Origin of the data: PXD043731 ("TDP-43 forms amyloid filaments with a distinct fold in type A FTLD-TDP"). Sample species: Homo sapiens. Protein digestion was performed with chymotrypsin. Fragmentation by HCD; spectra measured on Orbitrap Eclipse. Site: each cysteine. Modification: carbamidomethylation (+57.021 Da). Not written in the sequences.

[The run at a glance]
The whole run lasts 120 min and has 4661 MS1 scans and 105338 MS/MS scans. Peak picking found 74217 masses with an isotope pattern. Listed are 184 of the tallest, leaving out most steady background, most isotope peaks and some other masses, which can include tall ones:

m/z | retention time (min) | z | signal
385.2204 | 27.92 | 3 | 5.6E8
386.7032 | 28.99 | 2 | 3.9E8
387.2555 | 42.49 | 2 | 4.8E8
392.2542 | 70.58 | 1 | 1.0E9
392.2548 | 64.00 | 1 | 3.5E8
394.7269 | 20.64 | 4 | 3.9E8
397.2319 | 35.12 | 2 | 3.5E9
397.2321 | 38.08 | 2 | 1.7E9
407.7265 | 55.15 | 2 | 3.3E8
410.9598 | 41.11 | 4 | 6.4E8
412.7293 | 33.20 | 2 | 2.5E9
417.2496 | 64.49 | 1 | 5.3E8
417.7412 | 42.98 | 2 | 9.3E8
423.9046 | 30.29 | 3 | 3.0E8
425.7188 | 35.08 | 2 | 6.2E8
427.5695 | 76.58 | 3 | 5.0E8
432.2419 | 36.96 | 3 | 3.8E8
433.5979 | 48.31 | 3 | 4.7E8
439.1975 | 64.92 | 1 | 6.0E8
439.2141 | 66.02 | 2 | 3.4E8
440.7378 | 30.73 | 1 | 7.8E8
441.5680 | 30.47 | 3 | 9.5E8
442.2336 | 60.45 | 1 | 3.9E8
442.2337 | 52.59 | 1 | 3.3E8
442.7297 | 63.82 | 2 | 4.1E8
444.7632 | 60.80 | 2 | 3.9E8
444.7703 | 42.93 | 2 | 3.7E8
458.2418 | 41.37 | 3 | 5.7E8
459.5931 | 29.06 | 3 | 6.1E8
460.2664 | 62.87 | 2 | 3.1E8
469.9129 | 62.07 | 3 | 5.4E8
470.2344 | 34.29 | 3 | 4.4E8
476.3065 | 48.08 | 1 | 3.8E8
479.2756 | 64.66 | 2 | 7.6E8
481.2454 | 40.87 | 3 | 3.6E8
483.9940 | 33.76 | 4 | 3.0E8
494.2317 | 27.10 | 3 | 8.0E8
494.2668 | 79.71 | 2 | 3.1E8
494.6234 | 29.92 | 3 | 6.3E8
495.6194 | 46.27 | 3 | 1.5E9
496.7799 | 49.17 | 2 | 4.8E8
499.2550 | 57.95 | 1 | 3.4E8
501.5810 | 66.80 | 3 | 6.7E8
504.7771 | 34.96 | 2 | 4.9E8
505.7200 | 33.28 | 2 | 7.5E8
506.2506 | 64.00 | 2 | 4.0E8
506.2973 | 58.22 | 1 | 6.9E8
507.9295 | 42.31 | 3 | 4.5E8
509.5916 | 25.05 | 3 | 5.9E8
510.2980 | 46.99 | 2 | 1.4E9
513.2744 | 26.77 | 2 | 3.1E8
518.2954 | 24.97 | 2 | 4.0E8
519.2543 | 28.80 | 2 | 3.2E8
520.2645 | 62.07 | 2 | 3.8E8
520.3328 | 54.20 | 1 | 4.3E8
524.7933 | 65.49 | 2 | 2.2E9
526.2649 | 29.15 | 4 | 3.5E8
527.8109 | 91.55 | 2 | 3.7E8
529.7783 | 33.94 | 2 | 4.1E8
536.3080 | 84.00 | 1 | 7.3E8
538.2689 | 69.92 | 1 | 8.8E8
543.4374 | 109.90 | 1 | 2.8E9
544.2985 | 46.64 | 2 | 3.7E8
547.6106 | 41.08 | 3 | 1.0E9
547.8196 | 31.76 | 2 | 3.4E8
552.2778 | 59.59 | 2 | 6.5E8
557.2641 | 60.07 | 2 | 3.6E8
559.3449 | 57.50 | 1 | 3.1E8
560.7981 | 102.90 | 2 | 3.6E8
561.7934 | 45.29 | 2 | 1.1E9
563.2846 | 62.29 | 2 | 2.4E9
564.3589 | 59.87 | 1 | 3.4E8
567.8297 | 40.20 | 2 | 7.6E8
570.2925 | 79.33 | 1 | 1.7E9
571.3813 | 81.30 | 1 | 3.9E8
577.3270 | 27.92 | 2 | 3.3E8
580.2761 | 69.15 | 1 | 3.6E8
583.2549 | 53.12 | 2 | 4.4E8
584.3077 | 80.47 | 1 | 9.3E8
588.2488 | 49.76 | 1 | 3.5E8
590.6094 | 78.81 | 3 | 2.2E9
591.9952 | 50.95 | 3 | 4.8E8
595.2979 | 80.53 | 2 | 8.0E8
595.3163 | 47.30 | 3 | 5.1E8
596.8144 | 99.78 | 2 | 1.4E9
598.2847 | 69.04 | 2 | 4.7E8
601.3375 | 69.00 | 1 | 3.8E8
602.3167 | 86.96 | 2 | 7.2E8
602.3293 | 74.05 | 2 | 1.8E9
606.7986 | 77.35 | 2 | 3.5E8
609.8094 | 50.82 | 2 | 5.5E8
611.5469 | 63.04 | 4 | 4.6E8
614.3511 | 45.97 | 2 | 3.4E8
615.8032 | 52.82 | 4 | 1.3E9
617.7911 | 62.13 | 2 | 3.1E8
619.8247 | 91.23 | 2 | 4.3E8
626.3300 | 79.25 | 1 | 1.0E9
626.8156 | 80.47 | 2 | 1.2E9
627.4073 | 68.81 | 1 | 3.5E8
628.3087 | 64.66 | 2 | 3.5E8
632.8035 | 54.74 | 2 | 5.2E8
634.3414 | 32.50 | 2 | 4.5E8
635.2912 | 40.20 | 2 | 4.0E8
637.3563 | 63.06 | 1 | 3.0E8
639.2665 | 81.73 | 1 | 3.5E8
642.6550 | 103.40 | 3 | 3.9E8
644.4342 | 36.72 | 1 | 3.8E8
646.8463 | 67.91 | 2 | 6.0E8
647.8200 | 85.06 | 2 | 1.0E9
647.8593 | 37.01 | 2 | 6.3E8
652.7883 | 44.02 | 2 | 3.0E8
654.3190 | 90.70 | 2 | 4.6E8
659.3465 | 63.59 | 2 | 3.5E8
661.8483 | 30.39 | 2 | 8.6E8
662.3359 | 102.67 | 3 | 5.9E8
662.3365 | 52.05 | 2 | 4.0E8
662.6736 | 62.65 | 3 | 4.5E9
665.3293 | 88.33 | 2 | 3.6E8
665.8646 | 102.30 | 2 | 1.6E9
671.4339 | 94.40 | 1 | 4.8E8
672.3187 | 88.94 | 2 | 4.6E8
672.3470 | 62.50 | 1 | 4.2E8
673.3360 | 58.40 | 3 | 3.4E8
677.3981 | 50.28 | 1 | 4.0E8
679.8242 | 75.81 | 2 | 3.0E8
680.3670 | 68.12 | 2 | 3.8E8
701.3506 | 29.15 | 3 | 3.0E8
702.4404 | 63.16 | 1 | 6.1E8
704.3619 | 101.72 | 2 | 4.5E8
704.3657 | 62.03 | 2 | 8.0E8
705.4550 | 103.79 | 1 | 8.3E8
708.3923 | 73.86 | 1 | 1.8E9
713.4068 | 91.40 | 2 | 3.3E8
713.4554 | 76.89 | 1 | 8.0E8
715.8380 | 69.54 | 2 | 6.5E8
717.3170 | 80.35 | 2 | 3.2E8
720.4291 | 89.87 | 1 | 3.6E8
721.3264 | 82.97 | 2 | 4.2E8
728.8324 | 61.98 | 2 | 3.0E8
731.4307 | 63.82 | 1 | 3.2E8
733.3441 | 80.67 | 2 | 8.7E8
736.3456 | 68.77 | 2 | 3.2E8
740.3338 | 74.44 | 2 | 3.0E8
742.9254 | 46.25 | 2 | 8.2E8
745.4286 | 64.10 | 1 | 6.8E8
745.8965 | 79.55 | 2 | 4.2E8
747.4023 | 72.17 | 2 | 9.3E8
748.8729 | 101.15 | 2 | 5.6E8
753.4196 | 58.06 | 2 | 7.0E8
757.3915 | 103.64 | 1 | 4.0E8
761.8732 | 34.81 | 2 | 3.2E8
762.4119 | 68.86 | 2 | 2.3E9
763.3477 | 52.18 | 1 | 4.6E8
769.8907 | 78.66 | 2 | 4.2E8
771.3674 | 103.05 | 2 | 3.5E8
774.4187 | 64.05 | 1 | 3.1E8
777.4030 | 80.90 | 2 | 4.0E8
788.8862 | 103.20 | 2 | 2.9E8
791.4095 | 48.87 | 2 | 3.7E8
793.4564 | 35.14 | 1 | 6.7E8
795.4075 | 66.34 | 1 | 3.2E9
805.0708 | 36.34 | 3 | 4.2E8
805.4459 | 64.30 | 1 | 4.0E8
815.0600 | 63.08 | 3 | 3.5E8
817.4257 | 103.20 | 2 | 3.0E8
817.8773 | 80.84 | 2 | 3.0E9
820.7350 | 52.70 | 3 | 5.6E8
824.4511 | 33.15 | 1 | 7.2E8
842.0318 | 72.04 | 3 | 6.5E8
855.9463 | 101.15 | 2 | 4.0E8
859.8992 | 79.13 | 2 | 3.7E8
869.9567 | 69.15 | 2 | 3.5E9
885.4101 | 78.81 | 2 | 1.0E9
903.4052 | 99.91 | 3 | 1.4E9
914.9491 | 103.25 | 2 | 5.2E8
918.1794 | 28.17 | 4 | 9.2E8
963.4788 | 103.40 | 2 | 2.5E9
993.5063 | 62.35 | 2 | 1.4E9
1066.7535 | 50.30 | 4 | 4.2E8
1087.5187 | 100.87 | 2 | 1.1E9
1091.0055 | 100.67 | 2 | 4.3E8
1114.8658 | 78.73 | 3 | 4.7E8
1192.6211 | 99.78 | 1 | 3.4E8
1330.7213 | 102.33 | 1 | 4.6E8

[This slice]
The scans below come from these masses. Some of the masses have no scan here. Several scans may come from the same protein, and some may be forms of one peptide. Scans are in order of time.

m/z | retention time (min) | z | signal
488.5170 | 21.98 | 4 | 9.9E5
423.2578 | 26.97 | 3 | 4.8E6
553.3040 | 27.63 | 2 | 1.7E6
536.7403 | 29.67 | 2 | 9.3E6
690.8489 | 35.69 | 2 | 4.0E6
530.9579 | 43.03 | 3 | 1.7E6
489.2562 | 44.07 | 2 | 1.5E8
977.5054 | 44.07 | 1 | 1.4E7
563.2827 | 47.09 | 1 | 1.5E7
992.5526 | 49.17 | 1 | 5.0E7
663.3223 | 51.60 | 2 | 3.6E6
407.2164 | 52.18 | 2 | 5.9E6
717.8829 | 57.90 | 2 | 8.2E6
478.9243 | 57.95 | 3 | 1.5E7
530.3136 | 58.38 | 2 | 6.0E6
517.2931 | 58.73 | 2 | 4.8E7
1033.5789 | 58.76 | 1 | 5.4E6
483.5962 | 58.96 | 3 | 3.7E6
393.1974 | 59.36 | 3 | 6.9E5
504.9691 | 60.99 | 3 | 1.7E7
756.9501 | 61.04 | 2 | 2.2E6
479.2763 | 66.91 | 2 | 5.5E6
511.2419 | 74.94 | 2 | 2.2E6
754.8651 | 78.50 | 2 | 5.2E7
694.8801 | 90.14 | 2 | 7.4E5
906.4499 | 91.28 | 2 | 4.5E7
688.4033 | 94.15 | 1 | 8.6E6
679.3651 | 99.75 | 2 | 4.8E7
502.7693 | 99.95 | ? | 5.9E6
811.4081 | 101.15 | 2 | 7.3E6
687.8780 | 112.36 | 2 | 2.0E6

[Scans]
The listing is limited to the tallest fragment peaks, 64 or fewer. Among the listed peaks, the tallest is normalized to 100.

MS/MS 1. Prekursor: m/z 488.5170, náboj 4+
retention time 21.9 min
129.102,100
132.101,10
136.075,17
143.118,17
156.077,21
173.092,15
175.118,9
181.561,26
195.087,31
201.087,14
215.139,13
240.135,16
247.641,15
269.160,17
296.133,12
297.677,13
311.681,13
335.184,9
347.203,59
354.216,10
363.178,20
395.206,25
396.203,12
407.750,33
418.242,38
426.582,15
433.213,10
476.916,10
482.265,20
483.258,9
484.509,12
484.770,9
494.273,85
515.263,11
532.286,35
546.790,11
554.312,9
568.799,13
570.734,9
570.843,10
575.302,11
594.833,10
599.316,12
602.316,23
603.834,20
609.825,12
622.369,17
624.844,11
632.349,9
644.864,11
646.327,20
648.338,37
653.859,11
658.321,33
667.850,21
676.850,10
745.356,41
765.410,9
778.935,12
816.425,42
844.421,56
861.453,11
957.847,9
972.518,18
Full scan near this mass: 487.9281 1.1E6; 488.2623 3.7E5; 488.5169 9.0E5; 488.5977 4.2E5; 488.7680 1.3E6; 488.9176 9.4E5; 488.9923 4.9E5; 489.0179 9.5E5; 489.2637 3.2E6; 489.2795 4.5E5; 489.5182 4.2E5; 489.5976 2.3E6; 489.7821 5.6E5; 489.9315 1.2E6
Top candidate: HGTVVEGRKIEVNNATAR
Probability: 99%
Source protein: RNA binding protein fox-1 homolog 1 (RBFOX1, Q9NWB1) (or a close relative)
Fragment assignments: 494.273 b5; 347.203 y3; 418.242 y4; 532.286 y5; 195.087 b2; 395.206 b4; 603.834 b11^2; 646.327 y6; 247.641 b5^2; 296.133 b3; 778.935 y14^2; 644.864 b12-NH3^2; 515.263 y5-NH3; 594.833 b11-H2O^2; 175.118 y1

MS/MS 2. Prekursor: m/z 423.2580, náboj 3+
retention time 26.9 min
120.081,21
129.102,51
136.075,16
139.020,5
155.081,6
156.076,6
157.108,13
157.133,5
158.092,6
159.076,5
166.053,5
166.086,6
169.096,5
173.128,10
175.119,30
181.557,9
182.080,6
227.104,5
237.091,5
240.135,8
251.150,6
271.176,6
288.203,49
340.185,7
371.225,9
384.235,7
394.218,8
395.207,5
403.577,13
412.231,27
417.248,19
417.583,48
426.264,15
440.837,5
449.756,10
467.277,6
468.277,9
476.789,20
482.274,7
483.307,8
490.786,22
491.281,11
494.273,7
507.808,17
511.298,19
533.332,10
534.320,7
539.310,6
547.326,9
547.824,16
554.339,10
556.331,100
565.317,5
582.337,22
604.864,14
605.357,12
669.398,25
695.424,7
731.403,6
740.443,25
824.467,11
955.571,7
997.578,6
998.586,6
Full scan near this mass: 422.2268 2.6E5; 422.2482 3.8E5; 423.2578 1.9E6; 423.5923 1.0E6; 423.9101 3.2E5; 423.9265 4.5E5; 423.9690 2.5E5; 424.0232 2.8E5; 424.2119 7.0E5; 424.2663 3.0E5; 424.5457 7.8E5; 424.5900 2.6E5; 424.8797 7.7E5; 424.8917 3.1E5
Top candidate: RPGTVALREIR
Probability: 99%
Source protein: Histone H3.3 (H3-3A, P84243) (or a close relative)
Fragment assignments: 556.331 y10^2; 288.203 y2; 417.583 precursor-NH3^3; 175.119 y1; 412.231 b4; 740.443 y6-NH3; 669.398 y5-NH3; 490.786 b9^2; 582.337 b6; 511.298 b5; 417.248 y3; 507.808 y9^2; 547.824 y10-NH3^2; 426.264 b8^2; 157.108 y1-H2O; 554.339 a6; 547.326 b10^2; 371.225 y10^3; 483.307 a5; 394.218 b4-H2O; 482.274 b9-NH3^2; 494.273 b5-NH3; 384.235 a4; 695.424 b7; 998.586 y9-NH3 iso1; 271.176 y2-NH3; 155.081 int PG; 158.092 y1-NH3; 997.578 y9-NH3; 159.076 int GT; 395.207 b4-NH3; 565.317 b6-NH3

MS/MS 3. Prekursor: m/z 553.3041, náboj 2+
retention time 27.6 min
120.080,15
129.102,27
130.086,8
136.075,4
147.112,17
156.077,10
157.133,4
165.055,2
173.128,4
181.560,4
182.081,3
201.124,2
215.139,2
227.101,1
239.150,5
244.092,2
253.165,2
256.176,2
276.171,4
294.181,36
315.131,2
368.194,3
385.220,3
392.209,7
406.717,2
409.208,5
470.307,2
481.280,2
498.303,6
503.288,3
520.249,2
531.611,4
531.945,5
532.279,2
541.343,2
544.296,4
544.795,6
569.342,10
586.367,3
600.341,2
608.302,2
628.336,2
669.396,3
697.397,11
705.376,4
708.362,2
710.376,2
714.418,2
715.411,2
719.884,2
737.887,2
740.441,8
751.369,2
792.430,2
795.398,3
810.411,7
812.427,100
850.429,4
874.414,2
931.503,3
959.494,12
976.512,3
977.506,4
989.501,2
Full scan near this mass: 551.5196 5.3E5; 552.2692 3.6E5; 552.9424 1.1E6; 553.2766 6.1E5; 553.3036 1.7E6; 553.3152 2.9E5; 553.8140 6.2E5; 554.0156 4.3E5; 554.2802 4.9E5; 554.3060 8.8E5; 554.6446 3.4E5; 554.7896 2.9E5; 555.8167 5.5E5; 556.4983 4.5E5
Top candidate: VREIAQDFK
Probability: 99%
Source protein: Histone H3.3 (H3-3A, P84243) (or a close relative)
Fragment assignments: 812.427 b7; 294.181 y2; 129.102 y1-H2O; 147.112 y1; 120.080 imm F; 959.494 b8; 697.397 b6; 569.342 b5; 130.086 y1-NH3; 544.795 precursor-NH3^2; 498.303 b4; 239.150 b2-NH3; 409.208 y3; 544.296 precursor-H2O^2; 276.171 b5-H2O^2; 850.429 y7; 795.398 b7-NH3; 931.503 a8; 368.194 b3-NH3; 385.220 b3; 541.343 a5; 608.302 y5; 470.307 a4; 256.176 b2; 989.501 y8-NH3; 244.092 int QD; 406.717 b7^2; 315.131 int AQD; 481.280 b4-NH3

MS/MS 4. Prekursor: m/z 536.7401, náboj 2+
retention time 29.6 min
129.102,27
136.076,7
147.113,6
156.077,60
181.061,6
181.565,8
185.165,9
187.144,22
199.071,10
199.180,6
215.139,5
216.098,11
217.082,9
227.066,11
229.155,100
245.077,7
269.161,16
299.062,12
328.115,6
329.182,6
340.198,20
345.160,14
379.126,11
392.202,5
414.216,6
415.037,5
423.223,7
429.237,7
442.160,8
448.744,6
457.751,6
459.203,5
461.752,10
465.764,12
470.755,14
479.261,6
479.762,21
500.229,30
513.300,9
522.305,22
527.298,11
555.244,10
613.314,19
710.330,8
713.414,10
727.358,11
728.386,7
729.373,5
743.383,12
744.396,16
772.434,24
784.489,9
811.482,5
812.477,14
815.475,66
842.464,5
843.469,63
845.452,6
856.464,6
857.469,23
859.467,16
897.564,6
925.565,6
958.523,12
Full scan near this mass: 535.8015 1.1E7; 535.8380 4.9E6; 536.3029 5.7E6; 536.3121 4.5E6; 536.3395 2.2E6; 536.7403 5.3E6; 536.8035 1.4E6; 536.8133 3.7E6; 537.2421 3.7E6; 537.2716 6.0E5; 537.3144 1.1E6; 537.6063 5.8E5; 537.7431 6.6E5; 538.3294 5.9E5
Top candidate: EDTNLCAIH
Probability: 99%
Source protein: Histone H3.3 (H3-3A, P84243) (or a close relative)
Fragment assignments: 156.077 y1; 500.229 y4; 340.198 y3; 613.314 y5; 269.161 y2; 345.160 int LCA; 227.066 b2-H2O; 727.358 y6; 555.244 b5-H2O; 217.082 a2; 710.330 y6-NH3; 442.160 b4-H2O; 245.077 b2; 328.115 b3-H2O; 329.182 int TNL; 459.203 int NLCA

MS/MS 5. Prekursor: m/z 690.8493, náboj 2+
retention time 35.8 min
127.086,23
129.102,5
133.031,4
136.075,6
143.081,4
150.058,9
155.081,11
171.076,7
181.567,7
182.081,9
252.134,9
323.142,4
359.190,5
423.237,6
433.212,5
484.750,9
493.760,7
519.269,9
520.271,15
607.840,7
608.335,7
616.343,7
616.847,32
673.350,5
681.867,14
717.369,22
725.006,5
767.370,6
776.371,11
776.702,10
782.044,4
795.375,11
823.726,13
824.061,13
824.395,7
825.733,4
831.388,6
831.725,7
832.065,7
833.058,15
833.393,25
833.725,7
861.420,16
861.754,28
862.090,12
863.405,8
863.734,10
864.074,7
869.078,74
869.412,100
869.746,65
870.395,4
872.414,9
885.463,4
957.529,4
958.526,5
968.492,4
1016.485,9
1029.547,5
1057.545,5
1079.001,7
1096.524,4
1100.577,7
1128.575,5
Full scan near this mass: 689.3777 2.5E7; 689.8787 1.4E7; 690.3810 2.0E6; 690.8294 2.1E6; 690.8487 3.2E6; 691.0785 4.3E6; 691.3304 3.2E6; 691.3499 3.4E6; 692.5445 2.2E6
Top candidate: RYAQPTPATAAAY
Probability: 90%
Source protein: RNA binding protein fox-1 homolog 1 (RBFOX1, Q9NWB1)
Fragment assignments: 717.369 b6; 520.271 b10-H2O^2; 519.269 b4; 484.750 b9-H2O^2; 182.081 y1; 493.760 b9^2; 136.075 imm Y; 1057.545 b10; 1029.547 a10; 1128.575 b11; 359.190 b6^2; 968.492 b9-H2O; 885.463 b8

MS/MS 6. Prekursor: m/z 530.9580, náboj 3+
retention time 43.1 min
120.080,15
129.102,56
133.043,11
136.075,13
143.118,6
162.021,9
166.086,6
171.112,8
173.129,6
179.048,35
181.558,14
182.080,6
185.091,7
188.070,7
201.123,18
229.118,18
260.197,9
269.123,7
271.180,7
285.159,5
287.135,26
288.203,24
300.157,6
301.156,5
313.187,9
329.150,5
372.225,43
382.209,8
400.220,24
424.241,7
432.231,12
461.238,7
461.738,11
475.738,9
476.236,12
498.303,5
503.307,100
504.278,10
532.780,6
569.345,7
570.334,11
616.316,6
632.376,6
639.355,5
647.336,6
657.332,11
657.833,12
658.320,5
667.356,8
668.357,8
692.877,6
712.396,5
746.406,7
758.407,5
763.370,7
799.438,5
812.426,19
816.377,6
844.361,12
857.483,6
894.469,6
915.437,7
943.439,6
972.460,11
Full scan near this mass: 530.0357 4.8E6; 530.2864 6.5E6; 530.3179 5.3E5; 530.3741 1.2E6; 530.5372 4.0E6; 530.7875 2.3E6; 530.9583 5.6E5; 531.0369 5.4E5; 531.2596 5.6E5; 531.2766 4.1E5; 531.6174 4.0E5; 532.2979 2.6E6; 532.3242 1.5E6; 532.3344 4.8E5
Compared with scan 3, the neutral mass is about 485.26 Da heavier. Recurring here: scan 3's b4, b5 and b7. Moved by the same mass: scan 3's y1 to 632.376 (y5 here), y3 to 894.469 (y7 here).
Top candidate: VREIAQDFKTDLR
Probability: 90%
Source protein: Histone H3.3 (H3-3A, P84243) (or a close relative)
Fragment assignments: 288.203 y2; 812.426 b7; 120.080 b2-NH3^2; 504.278 y4; 668.357 y11^2; 746.406 y12^2; 569.345 b5; 271.180 y2-NH3; 632.376 y5; 894.469 y7; 498.303 b4

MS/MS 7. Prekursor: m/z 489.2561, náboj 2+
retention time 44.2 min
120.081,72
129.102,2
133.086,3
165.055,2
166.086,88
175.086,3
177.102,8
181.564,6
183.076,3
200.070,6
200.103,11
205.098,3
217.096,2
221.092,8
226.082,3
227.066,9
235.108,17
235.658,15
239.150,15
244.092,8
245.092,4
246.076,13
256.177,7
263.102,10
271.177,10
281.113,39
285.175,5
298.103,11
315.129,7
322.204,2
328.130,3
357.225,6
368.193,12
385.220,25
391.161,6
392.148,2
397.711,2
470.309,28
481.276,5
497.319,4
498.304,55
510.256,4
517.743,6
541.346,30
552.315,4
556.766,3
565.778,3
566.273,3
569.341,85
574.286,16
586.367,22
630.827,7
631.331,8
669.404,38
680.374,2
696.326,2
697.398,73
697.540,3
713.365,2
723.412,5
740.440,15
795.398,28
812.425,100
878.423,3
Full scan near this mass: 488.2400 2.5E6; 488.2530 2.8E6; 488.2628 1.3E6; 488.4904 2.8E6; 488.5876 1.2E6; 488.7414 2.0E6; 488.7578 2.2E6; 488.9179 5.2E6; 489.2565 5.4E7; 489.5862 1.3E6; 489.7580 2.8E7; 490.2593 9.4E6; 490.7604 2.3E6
Relative to scan 3, this peptide measures about 128.10 Da lighter. The peaks in common include that scan's b2, b3, b4, b5, b6 and b7. Moved by the same mass: scan 3's y2 to 166.086 (y1 here), y3 to 281.113 (y2 here).
Top candidate: VREIAQDF
Probability: 99%
Source protein: Histone H3.3 (H3-3A, P84243) (or a close relative)
Fragment assignments: 812.425 b7; 166.086 y1; 569.341 b5; 697.398 b6; 120.081 imm F; 498.304 b4; 281.113 y2; 669.404 a6; 541.346 a5; 795.398 b7-NH3; 470.309 a4; 385.220 b3; 239.150 b2-NH3; 368.193 b3-NH3; 200.103 int AQ; 263.102 y2-H2O; 244.092 int QD; 256.177 b2; 315.129 int AQD; 357.225 a3; 391.161 y3-H2O; 285.175 b5^2; 481.276 b4-NH3; 552.315 b5-NH3; 397.711 b7-H2O^2; 680.374 b6-NH3; 392.148 y3-NH3

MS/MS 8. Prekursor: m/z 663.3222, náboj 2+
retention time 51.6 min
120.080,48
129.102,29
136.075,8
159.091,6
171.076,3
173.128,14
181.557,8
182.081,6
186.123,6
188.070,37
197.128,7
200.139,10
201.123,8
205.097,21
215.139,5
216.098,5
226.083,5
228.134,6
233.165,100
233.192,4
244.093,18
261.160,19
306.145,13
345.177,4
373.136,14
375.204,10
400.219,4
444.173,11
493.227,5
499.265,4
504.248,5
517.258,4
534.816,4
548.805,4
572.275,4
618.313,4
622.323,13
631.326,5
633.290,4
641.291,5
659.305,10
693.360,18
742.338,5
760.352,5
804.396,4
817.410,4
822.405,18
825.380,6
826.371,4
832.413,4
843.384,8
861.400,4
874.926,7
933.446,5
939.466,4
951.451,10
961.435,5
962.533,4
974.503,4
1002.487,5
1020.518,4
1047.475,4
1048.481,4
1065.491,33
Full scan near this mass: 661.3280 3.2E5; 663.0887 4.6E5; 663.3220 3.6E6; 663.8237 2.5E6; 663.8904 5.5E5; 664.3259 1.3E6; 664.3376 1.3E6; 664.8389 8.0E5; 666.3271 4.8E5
Top candidate: FINEEAKSTTW
Probability: 99%
Source protein: Pleckstrin homology domain-containing family A member 5 (PLEKHA5, Q9HAU0)
Fragment assignments: 233.165 a2; 120.080 imm F; 1065.491 y9; 205.097 y1; 261.160 b2; 822.405 y7; 244.093 int NE; 693.360 y6; 373.136 int NEE; 306.145 y2; 622.323 y5; 444.173 int NEEA; 951.451 y8; 375.204 b3; 200.139 int AK; 159.091 imm W; 228.134 int IN; 226.083 int NE-H2O; 216.098 int NE-CO; 504.248 b4; 933.446 y8-H2O; 1002.487 b9-H2O; 1048.481 y9-H2O iso1; 804.396 y7-H2O; 1047.475 y9-H2O; 1020.518 b9; 633.290 b5; 832.413 b7

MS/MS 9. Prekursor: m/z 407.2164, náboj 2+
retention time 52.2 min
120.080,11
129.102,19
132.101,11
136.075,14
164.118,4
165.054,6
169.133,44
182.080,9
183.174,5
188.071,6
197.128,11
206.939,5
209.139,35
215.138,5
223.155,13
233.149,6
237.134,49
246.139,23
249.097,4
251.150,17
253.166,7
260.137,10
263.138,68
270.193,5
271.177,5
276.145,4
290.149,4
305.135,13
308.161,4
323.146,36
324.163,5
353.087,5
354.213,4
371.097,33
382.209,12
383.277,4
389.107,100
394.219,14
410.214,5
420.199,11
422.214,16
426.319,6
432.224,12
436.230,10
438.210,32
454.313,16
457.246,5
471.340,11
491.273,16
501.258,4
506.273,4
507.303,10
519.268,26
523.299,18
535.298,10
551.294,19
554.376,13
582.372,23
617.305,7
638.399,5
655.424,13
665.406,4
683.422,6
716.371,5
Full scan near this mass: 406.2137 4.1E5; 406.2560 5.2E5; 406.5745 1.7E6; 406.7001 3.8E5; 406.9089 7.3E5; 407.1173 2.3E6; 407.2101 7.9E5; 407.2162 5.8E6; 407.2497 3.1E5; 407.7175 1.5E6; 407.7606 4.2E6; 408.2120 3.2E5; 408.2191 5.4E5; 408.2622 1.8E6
Top candidate: HVSNIPF
Probability: 40%
Alternatives: PVGQHIY (25%); other (35%)
More than one peptide fits the precursor and some of the fragments.
Source protein: RNA binding protein fox-1 homolog 1 (RBFOX1, Q9NWB1) (or a close relative), if the peptide is right
Fragment assignments, assuming the first: 263.138 y2; 237.134 b2; 209.139 a2; 438.210 b4; 551.294 b5; 523.299 a5; 420.199 b4-H2O; 120.080 imm F; 410.214 a4; 324.163 b3; 276.145 b5^2

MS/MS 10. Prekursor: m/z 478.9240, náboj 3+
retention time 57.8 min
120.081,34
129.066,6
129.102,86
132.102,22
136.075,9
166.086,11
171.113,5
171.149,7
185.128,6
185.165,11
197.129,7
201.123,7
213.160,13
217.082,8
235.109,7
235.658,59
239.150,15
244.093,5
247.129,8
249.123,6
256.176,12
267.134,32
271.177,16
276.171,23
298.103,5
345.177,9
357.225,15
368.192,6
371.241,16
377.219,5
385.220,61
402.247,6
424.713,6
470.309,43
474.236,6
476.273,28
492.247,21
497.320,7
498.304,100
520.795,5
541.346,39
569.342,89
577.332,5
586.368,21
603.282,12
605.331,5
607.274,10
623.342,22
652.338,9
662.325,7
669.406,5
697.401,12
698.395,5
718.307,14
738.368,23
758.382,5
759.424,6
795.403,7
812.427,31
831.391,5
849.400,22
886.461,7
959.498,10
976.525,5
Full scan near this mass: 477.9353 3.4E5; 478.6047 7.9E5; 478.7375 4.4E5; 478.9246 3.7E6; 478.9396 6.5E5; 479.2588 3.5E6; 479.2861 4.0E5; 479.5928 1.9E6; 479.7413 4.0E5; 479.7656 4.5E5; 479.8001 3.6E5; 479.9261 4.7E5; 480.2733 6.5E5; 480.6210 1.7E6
Against scan 6, this peptide measures about 156.10 Da lighter. Recurring here: that scan's b4, b5 and b7. Moved by the same mass: scan 6's y2 to 132.102 (y1 here), y5 to 476.273 (y4 here), y7 to 738.368 (y6 here).
Top candidate: VREIAQDFKTDL
Probability: 99%
Source protein: Histone H3.3 (H3-3A, P84243) (or a close relative)
Fragment assignments: 498.304 b4; 569.342 b5; 385.220 b3; 470.309 a4; 541.346 a5; 120.081 b2-NH3^2; 812.427 b7; 476.273 y4; 738.368 y6; 276.171 b5-H2O^2; 132.102 y1; 623.342 y5; 849.400 y7-NH3; 492.247 int DFKT; 239.150 b2-NH3; 357.225 a3; 256.176 b2; 697.401 b6; 959.498 b8; 652.338 b11^2; 345.177 int KTD; 247.129 y2; 217.082 int TD; 795.403 b7-NH3; 424.713 y7-H2O^2; 185.128 int IA; 368.192 b3-NH3; 605.331 y5-H2O; 244.093 int QD; 377.219 int FKT; 669.406 a6

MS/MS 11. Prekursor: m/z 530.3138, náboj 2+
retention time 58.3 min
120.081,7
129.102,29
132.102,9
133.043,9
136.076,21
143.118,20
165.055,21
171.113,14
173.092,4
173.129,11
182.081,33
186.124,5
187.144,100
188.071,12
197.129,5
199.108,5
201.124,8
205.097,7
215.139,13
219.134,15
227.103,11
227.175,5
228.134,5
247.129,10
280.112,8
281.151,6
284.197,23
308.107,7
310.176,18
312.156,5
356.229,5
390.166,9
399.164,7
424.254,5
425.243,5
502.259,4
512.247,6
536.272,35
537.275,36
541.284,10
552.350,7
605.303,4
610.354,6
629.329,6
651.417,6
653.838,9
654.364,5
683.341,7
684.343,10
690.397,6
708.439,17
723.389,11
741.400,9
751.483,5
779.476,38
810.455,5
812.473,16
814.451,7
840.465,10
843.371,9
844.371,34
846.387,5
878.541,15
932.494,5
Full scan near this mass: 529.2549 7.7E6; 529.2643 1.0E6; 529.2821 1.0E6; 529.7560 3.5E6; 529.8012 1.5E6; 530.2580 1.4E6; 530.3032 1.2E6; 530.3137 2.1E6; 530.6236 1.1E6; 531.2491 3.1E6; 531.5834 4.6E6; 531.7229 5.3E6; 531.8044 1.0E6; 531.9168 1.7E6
Top candidate: KLNPVVGAVY
Probability: 99%
Source protein: RNA binding protein fox-1 homolog 1 (RBFOX1, Q9NWB1) (or a close relative)
Fragment assignments: 779.476 b8; 182.081 y1; 136.076 imm Y; 708.439 b7; 878.541 b9; 552.350 b5; 281.151 y2; 651.417 b6; 751.483 a8; 356.229 b3

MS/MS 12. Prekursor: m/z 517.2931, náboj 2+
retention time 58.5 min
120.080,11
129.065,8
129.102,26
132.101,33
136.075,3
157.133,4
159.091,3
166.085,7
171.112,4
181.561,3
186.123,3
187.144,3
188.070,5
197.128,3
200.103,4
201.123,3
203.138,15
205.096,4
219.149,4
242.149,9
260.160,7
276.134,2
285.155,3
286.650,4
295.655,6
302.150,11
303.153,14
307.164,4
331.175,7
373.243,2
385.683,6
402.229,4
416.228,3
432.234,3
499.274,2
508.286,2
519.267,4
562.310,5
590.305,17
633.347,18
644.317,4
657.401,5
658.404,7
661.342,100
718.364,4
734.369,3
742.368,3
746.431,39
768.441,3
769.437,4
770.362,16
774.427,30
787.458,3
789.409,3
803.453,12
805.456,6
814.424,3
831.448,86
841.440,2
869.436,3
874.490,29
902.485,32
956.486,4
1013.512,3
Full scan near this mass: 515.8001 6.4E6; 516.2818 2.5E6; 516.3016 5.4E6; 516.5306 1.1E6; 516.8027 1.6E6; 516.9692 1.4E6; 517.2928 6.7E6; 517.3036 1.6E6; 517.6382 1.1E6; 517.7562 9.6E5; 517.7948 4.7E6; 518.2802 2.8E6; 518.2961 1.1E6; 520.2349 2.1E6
Top candidate: RFQSAAIGAL
Probability: 99%
Source protein: Histone H3.3 (H3-3A, P84243) (or a close relative)
Fragment assignments: 661.342 b6; 831.448 b8; 746.431 a7; 132.101 y1; 902.485 b9; 774.427 b7; 874.490 a9; 633.347 a6; 590.305 b5; 203.138 y2; 803.453 a8; 120.080 imm F; 242.149 y3-H2O; 129.065 int GA; 260.160 y3; 331.175 b6^2; 295.655 b5^2; 562.310 a5; 171.112 int IG; 644.317 b6-NH3; 286.650 b5-H2O^2; 519.267 b4; 416.228 b8^2; 432.234 b3; 814.424 b8-NH3; 276.134 int FQ; 373.243 y4; 508.286 precursor-H2O^2

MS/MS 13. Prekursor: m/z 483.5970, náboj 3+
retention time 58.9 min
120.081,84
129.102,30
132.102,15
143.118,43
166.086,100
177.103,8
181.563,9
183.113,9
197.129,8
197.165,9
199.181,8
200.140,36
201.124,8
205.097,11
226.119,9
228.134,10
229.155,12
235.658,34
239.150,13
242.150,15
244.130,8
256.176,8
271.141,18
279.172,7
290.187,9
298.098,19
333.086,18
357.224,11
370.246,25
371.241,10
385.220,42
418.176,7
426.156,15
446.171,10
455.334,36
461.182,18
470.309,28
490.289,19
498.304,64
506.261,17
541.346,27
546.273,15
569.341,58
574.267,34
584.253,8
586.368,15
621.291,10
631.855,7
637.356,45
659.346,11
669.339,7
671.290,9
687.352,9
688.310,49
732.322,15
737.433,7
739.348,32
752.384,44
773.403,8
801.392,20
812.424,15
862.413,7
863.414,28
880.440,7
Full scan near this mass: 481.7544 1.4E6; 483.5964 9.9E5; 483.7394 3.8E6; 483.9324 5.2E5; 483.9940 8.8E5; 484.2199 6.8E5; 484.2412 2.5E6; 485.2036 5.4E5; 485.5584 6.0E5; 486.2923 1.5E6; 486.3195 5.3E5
Against scan 10, this peptide measures about 14.02 Da heavier. Shared peaks include scan 10's b2, b3, b4, b5, b7 and y1. Shifted by that mass, divided by the ion's charge: scan 10's b11^2 to 659.346, y4 to 490.289, y5 to 637.356, y6 to 752.384.
Top candidate: VREIAQDFK(+14.02)TDL
Probability: 70%
Alternatives: VREIAQDFKTD(+14.02)L (20%)
The peaks do not settle the modification site.
Source protein: Histone H3.3 (H3-3A, P84243) (or a close relative)
Fragment assignments, assuming the first: 120.081 b2-NH3^2; 498.304 b4; 569.341 b5; 637.356 y5; 752.384 y6; 385.220 b3; 470.309 a4; 863.414 y7-NH3; 541.346 a5; 490.289 y4; 506.261 int DFK(+14.02)T; 812.424 b7; 132.102 y1; 239.150 b2-NH3; 357.224 a3; 659.346 b11^2; 256.176 b2; 880.440 y7

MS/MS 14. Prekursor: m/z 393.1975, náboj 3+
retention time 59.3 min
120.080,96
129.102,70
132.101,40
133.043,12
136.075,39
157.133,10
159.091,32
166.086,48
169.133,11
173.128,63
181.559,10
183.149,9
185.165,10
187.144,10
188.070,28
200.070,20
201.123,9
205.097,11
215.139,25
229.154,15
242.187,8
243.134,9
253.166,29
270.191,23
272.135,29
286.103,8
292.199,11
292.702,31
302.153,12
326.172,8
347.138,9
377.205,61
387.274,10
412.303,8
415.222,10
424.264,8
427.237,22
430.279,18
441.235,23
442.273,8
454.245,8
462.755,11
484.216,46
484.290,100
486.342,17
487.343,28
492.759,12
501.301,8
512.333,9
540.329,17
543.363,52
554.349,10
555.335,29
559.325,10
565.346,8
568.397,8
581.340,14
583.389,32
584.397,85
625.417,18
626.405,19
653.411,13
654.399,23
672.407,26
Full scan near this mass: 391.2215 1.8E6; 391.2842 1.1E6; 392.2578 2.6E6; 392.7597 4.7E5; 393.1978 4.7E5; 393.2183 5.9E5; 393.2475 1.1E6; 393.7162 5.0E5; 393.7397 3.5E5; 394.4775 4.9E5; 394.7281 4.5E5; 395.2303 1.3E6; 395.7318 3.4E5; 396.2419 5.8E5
Top candidate: RDPDLRQMF
Probability: 99%
Source protein: RNA binding protein fox-1 homolog 1 (RBFOX1, Q9NWB1) (or a close relative)
Fragment assignments: 120.080 imm F; 377.205 b6^2; 166.086 y1; 484.216 b4; 272.135 b2; 441.235 b7^2

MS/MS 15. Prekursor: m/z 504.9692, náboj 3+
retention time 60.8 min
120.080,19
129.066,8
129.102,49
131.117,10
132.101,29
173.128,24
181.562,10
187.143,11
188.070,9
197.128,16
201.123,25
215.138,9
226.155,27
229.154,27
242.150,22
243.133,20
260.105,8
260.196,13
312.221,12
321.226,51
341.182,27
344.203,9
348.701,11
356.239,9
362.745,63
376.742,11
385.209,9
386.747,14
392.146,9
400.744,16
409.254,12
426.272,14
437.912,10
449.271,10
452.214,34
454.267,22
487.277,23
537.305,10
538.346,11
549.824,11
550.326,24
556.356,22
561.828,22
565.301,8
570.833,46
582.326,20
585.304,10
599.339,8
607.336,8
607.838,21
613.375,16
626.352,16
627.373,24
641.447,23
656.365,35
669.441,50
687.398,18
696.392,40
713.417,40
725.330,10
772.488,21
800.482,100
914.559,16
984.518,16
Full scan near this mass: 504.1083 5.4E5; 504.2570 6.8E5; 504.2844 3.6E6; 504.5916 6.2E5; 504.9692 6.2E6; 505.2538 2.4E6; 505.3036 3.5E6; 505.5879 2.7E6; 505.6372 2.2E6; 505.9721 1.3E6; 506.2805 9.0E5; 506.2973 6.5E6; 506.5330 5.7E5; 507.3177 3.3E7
Top candidate: AKRVTIMPKDIQL
Probability: 99%
Source protein: Histone H3.3 (H3-3A, P84243) (or a close relative)
Fragment assignments: 800.482 b7; 669.441 b6; 570.833 b10^2; 696.392 y6-NH3; 713.417 y6; 132.101 y1; 341.182 int PKD; 627.373 b11^2; 641.447 a6; 561.828 b10-H2O^2; 242.150 y2-H2O; 454.267 int PKDI; 556.356 b5; 772.488 a7; 582.326 int PKDIQ; 243.133 y2-NH3; 400.744 b7^2; 348.701 y6-NH3^2; 538.346 b5-H2O; 449.271 b8^2; 356.239 b3; 599.339 y5-NH3

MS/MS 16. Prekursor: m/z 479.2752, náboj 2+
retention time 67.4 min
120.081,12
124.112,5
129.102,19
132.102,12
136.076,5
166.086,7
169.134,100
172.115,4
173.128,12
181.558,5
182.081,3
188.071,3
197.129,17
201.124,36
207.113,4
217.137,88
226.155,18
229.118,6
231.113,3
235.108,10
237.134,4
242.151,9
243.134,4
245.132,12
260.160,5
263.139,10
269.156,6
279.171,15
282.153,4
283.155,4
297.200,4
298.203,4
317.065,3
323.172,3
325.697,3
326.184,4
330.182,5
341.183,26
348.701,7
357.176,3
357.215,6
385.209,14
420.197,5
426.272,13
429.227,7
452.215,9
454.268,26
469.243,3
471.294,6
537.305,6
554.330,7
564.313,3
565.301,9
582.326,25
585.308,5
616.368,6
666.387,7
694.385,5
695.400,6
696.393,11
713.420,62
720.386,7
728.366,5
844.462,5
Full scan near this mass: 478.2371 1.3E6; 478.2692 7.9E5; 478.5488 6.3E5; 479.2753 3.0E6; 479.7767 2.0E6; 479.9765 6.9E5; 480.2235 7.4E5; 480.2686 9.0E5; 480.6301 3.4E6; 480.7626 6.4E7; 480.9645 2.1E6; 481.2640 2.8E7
Against scan 15, the neutral mass is about 555.35 Da lighter. The peaks in common include that scan's y1 and y6. Moved by the same mass: that scan's b7 to 245.132 (b2 here).
Top candidate: IMPKDIQL
Probability: 99%
Source protein: Histone H3.3 (H3-3A, P84243) (or a close relative)
Fragment assignments: 217.137 a2; 713.420 y6; 341.183 b6-NH3^2; 454.268 int PKDI; 582.326 int PKDIQ; 245.132 b2; 132.102 y1; 696.393 y6-NH3; 242.151 y2-H2O; 348.701 y6-NH3^2; 357.215 y6^2; 616.368 y5; 260.160 y2; 585.308 b5; 844.462 y7; 243.134 y2-NH3; 357.176 int DIQ

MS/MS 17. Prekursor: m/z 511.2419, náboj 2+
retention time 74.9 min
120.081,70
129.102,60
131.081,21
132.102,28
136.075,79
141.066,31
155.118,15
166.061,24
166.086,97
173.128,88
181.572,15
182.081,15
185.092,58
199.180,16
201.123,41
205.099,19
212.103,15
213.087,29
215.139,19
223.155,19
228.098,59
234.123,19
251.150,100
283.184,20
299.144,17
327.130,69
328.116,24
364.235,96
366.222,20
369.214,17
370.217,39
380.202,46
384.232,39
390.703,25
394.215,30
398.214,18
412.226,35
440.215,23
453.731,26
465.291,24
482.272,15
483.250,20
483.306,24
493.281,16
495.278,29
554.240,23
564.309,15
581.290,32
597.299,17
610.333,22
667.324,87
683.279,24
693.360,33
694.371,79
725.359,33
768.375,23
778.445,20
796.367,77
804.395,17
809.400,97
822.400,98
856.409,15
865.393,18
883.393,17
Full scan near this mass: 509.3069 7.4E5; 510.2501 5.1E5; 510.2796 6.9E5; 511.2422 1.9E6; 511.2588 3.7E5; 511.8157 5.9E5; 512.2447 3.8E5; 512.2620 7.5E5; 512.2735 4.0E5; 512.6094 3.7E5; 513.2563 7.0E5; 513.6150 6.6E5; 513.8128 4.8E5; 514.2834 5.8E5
Top candidate: DPDLRQMF
Probability: 99%
Source protein: RNA binding protein fox-1 homolog 1 (RBFOX1, Q9NWB1) (or a close relative)
Fragment assignments: 809.400 y6; 166.086 y1; 694.371 y5; 120.081 imm F; 185.092 a2; 725.359 b6; 581.290 y4; 213.087 b2; 453.731 y7^2; 328.116 b3; 610.333 int PDLRQ; 597.299 b5; 482.272 int PDLR; 856.409 b7

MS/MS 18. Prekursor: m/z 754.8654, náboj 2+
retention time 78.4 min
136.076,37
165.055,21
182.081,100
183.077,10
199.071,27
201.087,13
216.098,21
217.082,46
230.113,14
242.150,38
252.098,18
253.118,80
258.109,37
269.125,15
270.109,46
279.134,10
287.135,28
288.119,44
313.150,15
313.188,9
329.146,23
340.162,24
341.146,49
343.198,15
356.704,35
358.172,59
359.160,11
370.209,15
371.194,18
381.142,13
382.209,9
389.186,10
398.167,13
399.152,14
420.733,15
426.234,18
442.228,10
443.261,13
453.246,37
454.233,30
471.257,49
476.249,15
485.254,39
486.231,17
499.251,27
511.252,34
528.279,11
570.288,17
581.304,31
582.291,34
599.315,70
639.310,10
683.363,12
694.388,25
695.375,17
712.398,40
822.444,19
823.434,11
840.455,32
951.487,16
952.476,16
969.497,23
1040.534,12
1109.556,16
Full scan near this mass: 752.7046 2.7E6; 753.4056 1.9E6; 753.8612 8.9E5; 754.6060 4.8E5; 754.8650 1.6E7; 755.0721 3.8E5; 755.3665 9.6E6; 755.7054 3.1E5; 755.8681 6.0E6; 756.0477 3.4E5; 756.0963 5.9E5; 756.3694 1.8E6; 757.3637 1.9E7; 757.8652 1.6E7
Top candidate: QSAAIGALQEASEAY
Probability: 99%
Source protein: Histone H3.3 (H3-3A, P84243) (or a close relative)
Fragment assignments: 182.081 y1; 253.118 y2; 599.315 b7; 358.172 b4; 471.257 b5; 341.146 b4-NH3; 270.109 b3-NH3; 217.082 int SE; 288.119 int EAS; 712.398 b8; 242.150 int LQ; 258.109 int QE; 453.246 b5-H2O; 136.076 imm Y; 582.291 b7-NH3; 511.252 b6-NH3; 840.455 b9; 581.304 b7-H2O; 454.233 b5-NH3; 287.135 b3; 199.071 b2-NH3; 694.388 b8-H2O; 340.162 b4-H2O; 329.146 int QEA; 969.497 b10; 216.098 b2; 822.444 b9-H2O; 371.194 int LQE; 695.375 b8-NH3; 952.476 b10-NH3; 1109.556 b12-H2O; 951.487 b10-H2O; 370.209 int GALQ; 269.125 b3-H2O; 343.198 int SAAI; 230.113 int SAA; 201.087 int EA; 443.261 a5; 1040.534 b11; 528.279 b6; 823.434 b9-NH3; 442.228 int ALQE; 183.077 int EA-H2O; 313.188 int ALQ

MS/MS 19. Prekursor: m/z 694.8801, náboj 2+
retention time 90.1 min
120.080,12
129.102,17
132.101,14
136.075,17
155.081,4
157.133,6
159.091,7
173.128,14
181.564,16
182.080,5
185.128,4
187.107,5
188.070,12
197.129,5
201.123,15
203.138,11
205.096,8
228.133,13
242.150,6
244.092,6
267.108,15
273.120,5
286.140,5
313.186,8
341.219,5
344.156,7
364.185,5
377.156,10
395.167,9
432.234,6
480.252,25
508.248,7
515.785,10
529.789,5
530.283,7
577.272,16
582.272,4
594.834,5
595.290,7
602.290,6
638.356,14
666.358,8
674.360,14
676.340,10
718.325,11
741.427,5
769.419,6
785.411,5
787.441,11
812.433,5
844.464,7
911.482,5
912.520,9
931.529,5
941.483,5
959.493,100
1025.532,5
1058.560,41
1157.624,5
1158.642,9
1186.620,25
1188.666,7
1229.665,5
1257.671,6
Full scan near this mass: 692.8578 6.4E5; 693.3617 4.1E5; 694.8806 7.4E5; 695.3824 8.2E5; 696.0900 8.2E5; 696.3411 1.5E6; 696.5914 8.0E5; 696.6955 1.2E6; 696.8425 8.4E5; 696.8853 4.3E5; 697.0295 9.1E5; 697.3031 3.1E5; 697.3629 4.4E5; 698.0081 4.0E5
Top candidate: FQRLELGDVQAL
Probability: 99%
Source protein: Probable arginine--tRNA ligase, mitochondrial (RARS2, Q5T160)
Fragment assignments: 959.493 b8; 1058.560 b9; 1186.620 b10; 480.252 b8^2; 674.360 b5; 132.101 y1; 228.133 int VQ; 120.080 imm F; 203.138 y2; 787.441 b6; 313.186 y3-H2O; 844.464 b7; 1257.671 b11; 432.234 b3; 529.789 b9^2; 941.483 b8-H2O; 286.140 int LGD; 1229.665 a11; 185.128 y2-H2O

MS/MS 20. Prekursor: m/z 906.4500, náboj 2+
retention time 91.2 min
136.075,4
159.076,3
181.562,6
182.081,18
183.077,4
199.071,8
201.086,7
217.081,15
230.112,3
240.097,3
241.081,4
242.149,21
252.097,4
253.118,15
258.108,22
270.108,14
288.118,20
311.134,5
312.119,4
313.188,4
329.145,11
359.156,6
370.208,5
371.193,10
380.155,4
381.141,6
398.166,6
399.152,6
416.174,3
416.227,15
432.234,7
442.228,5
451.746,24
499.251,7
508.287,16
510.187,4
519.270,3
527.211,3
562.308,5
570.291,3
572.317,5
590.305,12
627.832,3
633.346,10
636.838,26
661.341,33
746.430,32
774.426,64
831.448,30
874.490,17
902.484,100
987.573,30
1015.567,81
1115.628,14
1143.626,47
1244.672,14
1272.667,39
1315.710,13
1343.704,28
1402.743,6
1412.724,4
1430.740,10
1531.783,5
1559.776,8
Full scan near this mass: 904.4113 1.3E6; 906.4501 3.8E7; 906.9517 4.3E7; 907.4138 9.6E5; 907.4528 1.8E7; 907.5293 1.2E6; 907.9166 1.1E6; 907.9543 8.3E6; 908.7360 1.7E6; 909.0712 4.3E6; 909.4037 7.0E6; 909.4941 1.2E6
Compared with scan 18, the neutral mass is about 303.17 Da heavier. Shared peaks include that scan's y1 and y2. Moved by the same mass: that scan's b2 to 519.270 (b4 here), b3 to 590.305 (b5 here), b4 to 661.341 (b6 here), b5 to 774.426 (b7 here), b6 to 831.448 (b8 here).
Top candidate: RFQSAAIGALQEASEAY
Probability: 99%
Source protein: Histone H3.3 (H3-3A, P84243) (or a close relative)
Fragment assignments: 902.484 b9; 1015.567 b10; 774.426 b7; 1143.626 b11; 1272.667 b12; 661.341 b6; 746.430 a7; 831.448 b8; 987.573 a10; 1343.704 b13; 636.838 b12^2; 451.746 b9^2; 258.108 int QE; 242.149 int LQ; 288.118 int EAS; 182.081 y1; 874.490 a9; 508.287 b10^2; 217.081 int SE; 253.118 y2; 416.227 b8^2; 1244.672 a12; 1115.628 a11; 270.108 int EAS-H2O; 1315.710 a13; 590.305 b5; 329.145 int QEA; 1430.740 b14; 633.346 a6; 371.193 int LQE; 1559.776 b15; 199.071 int SE-H2O; 201.086 int EA; 432.234 b3; 359.156 int ASEA; 1402.743 a14; 370.208 int GALQ; 562.308 a5; 442.228 int ALQE; 572.317 b11^2; 311.134 int QEA-H2O; 1531.783 a15; 136.075 imm Y; 1412.724 b14-H2O; 313.188 int ALQ; 183.077 int EA-H2O; 240.097 int QE-H2O; 627.832 b12-H2O^2; 519.270 b4; 230.112 int SAA; 159.076 int SA

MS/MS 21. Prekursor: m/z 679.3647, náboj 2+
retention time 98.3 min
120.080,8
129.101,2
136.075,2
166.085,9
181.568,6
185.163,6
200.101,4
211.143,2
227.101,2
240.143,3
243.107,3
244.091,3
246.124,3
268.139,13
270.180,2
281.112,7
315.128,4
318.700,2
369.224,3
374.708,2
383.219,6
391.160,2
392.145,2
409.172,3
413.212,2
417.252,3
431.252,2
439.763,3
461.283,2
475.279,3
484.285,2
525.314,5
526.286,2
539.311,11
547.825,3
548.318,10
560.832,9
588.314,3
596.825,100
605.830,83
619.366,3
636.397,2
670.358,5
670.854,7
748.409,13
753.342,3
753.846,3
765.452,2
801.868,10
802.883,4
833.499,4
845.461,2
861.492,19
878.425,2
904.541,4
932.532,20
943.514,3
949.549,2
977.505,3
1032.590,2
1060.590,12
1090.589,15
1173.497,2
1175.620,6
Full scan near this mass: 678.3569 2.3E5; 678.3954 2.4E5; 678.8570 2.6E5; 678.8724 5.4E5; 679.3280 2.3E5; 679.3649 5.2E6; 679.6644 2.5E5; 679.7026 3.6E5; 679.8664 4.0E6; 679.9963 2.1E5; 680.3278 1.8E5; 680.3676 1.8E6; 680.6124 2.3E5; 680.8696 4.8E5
Against scan 7, this peptide measures about 380.22 Da heavier. The peaks in common include that scan's y1 and y2. Moved by the same mass, divided by the ion's charge: that scan's b2 to 636.397 (b5 here), b5 to 949.549 (b8 here), b5^2 to 475.279 (b8^2 here).
Top candidate: (-17.03)-QRLVREIAQDF
Probability: 99%
Source protein: Histone H3.3 (H3-3A, P84243) (or a close relative)
Fragment assignments: 596.825 b10^2; 932.532 b8-NH3; 861.492 b7-NH3; 1090.589 y9; 748.409 b6-NH3; 268.139 b2; 1060.590 b9-NH3; 539.311 b9^2; 166.085 y1; 120.080 imm F; 281.112 y2; 670.854 precursor-NH3^2; 383.219 b6^2; 1175.620 b10-NH3; 670.358 precursor-H2O^2; 200.101 int AQ; 315.128 int AQD; 409.172 y3; 977.505 y8; 244.091 int QD; 475.279 b8^2; 588.314 b10-NH3^2; 439.763 b7^2; 240.143 a2; 619.366 b5-NH3; 636.397 b5; 374.708 b6-NH3^2; 391.160 y3-H2O; 878.425 y7; 392.145 y3-NH3; 318.700 b5^2; 949.549 b8; 431.252 b7-NH3^2

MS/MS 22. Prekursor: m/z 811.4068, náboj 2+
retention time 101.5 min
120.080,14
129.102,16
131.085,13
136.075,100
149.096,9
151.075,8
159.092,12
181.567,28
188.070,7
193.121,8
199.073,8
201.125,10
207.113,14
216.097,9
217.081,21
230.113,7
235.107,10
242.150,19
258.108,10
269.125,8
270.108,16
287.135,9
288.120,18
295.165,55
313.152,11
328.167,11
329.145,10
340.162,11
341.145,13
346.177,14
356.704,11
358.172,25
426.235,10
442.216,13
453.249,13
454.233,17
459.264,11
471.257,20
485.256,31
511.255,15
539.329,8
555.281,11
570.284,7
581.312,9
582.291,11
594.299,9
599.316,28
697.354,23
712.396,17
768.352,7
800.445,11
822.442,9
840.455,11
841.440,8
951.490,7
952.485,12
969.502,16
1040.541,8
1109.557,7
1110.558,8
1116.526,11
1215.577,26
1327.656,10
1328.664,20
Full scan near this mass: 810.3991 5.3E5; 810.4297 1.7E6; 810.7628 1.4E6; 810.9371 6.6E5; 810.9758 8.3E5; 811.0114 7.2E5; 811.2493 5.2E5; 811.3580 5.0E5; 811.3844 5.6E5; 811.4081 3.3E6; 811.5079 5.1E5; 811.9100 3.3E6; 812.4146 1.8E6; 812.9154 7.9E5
Compared with scan 18, the neutral mass is about 113.08 Da heavier. Recurring here: that scan's b3, b4, b5, b7, b8, b9, b10 and b11. Moved by the same mass: scan 18's y1 to 295.165 (y2 here).
Top candidate: QSAAIGALQEASEAYL
Probability: 99%
Source protein: Histone H3.3 (H3-3A, P84243) (or a close relative)
Fragment assignments: 136.075 imm Y; 295.165 y2; 599.316 b7; 358.172 b4; 217.081 int SE; 471.257 b5; 242.150 int LQ; 288.120 int EAS; 454.233 b5-NH3; 712.396 b8; 969.502 b10; 270.108 b3-NH3; 511.255 b6-NH3; 207.113 int AY-CO; 453.249 b5-H2O; 341.145 b4-NH3; 952.485 b10-NH3; 840.455 b9; 340.162 b4-H2O; 582.291 b7-NH3; 329.145 int QEA; 1327.656 b14; 235.107 int AY; 258.108 int QE; 216.097 b2; 287.135 b3; 581.312 b7-H2O; 822.442 b9-H2O; 1040.541 b11; 1110.558 b12-H2O iso1; 199.073 b2-NH3; 269.125 b3-H2O; 951.490 b10-H2O; 230.113 int SAA; 1109.557 b12-H2O

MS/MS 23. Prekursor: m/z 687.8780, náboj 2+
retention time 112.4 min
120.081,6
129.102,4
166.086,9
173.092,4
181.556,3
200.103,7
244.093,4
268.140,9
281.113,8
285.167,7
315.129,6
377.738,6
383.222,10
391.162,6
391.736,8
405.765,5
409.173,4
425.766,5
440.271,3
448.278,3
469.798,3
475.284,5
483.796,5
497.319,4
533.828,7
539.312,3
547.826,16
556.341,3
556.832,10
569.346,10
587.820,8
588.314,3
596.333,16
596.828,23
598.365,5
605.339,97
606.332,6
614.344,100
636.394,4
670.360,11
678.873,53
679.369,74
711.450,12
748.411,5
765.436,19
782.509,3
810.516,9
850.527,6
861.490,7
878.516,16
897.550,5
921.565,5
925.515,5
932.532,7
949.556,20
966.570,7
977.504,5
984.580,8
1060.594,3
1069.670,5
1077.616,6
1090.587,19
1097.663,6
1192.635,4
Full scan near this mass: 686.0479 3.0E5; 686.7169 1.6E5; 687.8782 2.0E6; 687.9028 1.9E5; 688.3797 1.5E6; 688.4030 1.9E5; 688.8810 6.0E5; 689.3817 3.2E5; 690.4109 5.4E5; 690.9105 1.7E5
Relative to scan 21, this peptide measures about 17.03 Da heavier. Recurring here: scan 21's y1, y2, y3, y8 and y9. Shifted by that mass, divided by the ion's charge: scan 21's b2 to 285.167, b6^2 to 391.736, b7^2 to 448.278, b8^2 to 483.796, b9^2 to 547.826.
Top candidate: QRLVREIAQDF
Probability: 99%
Source protein: Histone H3.3 (H3-3A, P84243) (or a close relative)
Fragment assignments: 605.339 b10^2; 679.369 precursor-NH3^2; 678.873 precursor-H2O^2; 596.828 b10-NH3^2; 949.556 b8-NH3; 1090.587 y9; 765.436 b6-NH3; 547.826 b9^2; 878.516 b7-NH3; 596.333 b10-H2O^2; 383.222 b6-NH3^2; 268.140 b2-NH3; 166.086 y1; 391.736 b6^2; 281.113 y2; 285.167 b2; 200.103 int AQ; 1077.616 b9-NH3; 120.081 imm F; 315.129 int AQD; 391.162 y3-H2O; 977.504 y8; 483.796 b8^2; 475.284 b8-NH3^2; 244.093 int QD; 497.319 b4; 1192.635 b10-NH3; 636.394 b5-NH3; 409.173 y3; 539.312 b9-NH3^2; 448.278 b7^2

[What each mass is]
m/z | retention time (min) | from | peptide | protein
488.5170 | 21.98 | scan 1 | HGTVVEGRKIEVNNATAR | RBFOX1 (or a close relative)
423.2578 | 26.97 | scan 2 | RPGTVALREIR | H3-3A (or a close relative)
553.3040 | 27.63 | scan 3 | VREIAQDFK | H3-3A (or a close relative)
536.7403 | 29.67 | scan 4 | EDTNLCAIH | H3-3A (or a close relative)
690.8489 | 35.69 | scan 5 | RYAQPTPATAAAY | RBFOX1
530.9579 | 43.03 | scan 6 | VREIAQDFKTDLR | H3-3A (or a close relative)
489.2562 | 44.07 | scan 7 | VREIAQDF | H3-3A (or a close relative)
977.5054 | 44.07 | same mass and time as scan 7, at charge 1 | VREIAQDF | H3-3A (or a close relative)
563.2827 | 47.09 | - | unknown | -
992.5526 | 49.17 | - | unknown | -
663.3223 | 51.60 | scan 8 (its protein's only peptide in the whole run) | FINEEAKSTTW | PLEKHA5 (rests on one peptide)
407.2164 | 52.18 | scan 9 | HVSNIPF (only a guess) | RBFOX1 (or a close relative), if the peptide is right
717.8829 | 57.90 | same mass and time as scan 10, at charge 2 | VREIAQDFKTDL | H3-3A (or a close relative)
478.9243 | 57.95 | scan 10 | VREIAQDFKTDL | H3-3A (or a close relative)
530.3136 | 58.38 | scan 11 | KLNPVVGAVY | RBFOX1 (or a close relative)
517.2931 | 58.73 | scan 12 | RFQSAAIGAL | H3-3A (or a close relative)
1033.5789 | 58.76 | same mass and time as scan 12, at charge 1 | RFQSAAIGAL | H3-3A (or a close relative)
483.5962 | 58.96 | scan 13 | VREIAQDFK(+14.02)TDL (site uncertain) | H3-3A (or a close relative)
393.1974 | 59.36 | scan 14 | RDPDLRQMF | RBFOX1 (or a close relative)
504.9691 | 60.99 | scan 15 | AKRVTIMPKDIQL | H3-3A (or a close relative)
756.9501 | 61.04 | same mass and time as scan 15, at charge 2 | AKRVTIMPKDIQL | H3-3A (or a close relative)
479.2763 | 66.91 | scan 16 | IMPKDIQL | H3-3A (or a close relative)
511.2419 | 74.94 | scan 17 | DPDLRQMF | RBFOX1 (or a close relative)
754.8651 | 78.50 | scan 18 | QSAAIGALQEASEAY | H3-3A (or a close relative)
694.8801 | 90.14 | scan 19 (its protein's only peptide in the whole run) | FQRLELGDVQAL | RARS2 (rests on one peptide)
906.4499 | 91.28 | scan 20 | RFQSAAIGALQEASEAY | H3-3A (or a close relative)
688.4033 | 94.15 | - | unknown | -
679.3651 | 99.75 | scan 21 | (-17.03)-QRLVREIAQDF | H3-3A (or a close relative)
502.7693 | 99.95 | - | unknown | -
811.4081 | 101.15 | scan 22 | QSAAIGALQEASEAYL | H3-3A (or a close relative)
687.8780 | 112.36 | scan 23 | QRLVREIAQDF | H3-3A (or a close relative)

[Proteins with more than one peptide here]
- Scans 1, 5, 11, 14 and 17: 5 peptides of RNA binding protein fox-1 homolog 1 (RBFOX1, Q9NWB1). These scans cover residues 129-137, 177-194, 210-219 and 317-329 of its 397 residues. 4 of the peptides could also come from a close relative. Scan 9 may belong here too.
- Scans 2, 3, 4, 6, 7, 10, 12, 13, 15, 16, 18, 20, 21, 22 and 23: 13 peptides of Histone H3.3 (H3-3A, P84243). These scans cover residues 43-53, 69-101 and 106-127 of its 136 residues. Each could also come from a close relative.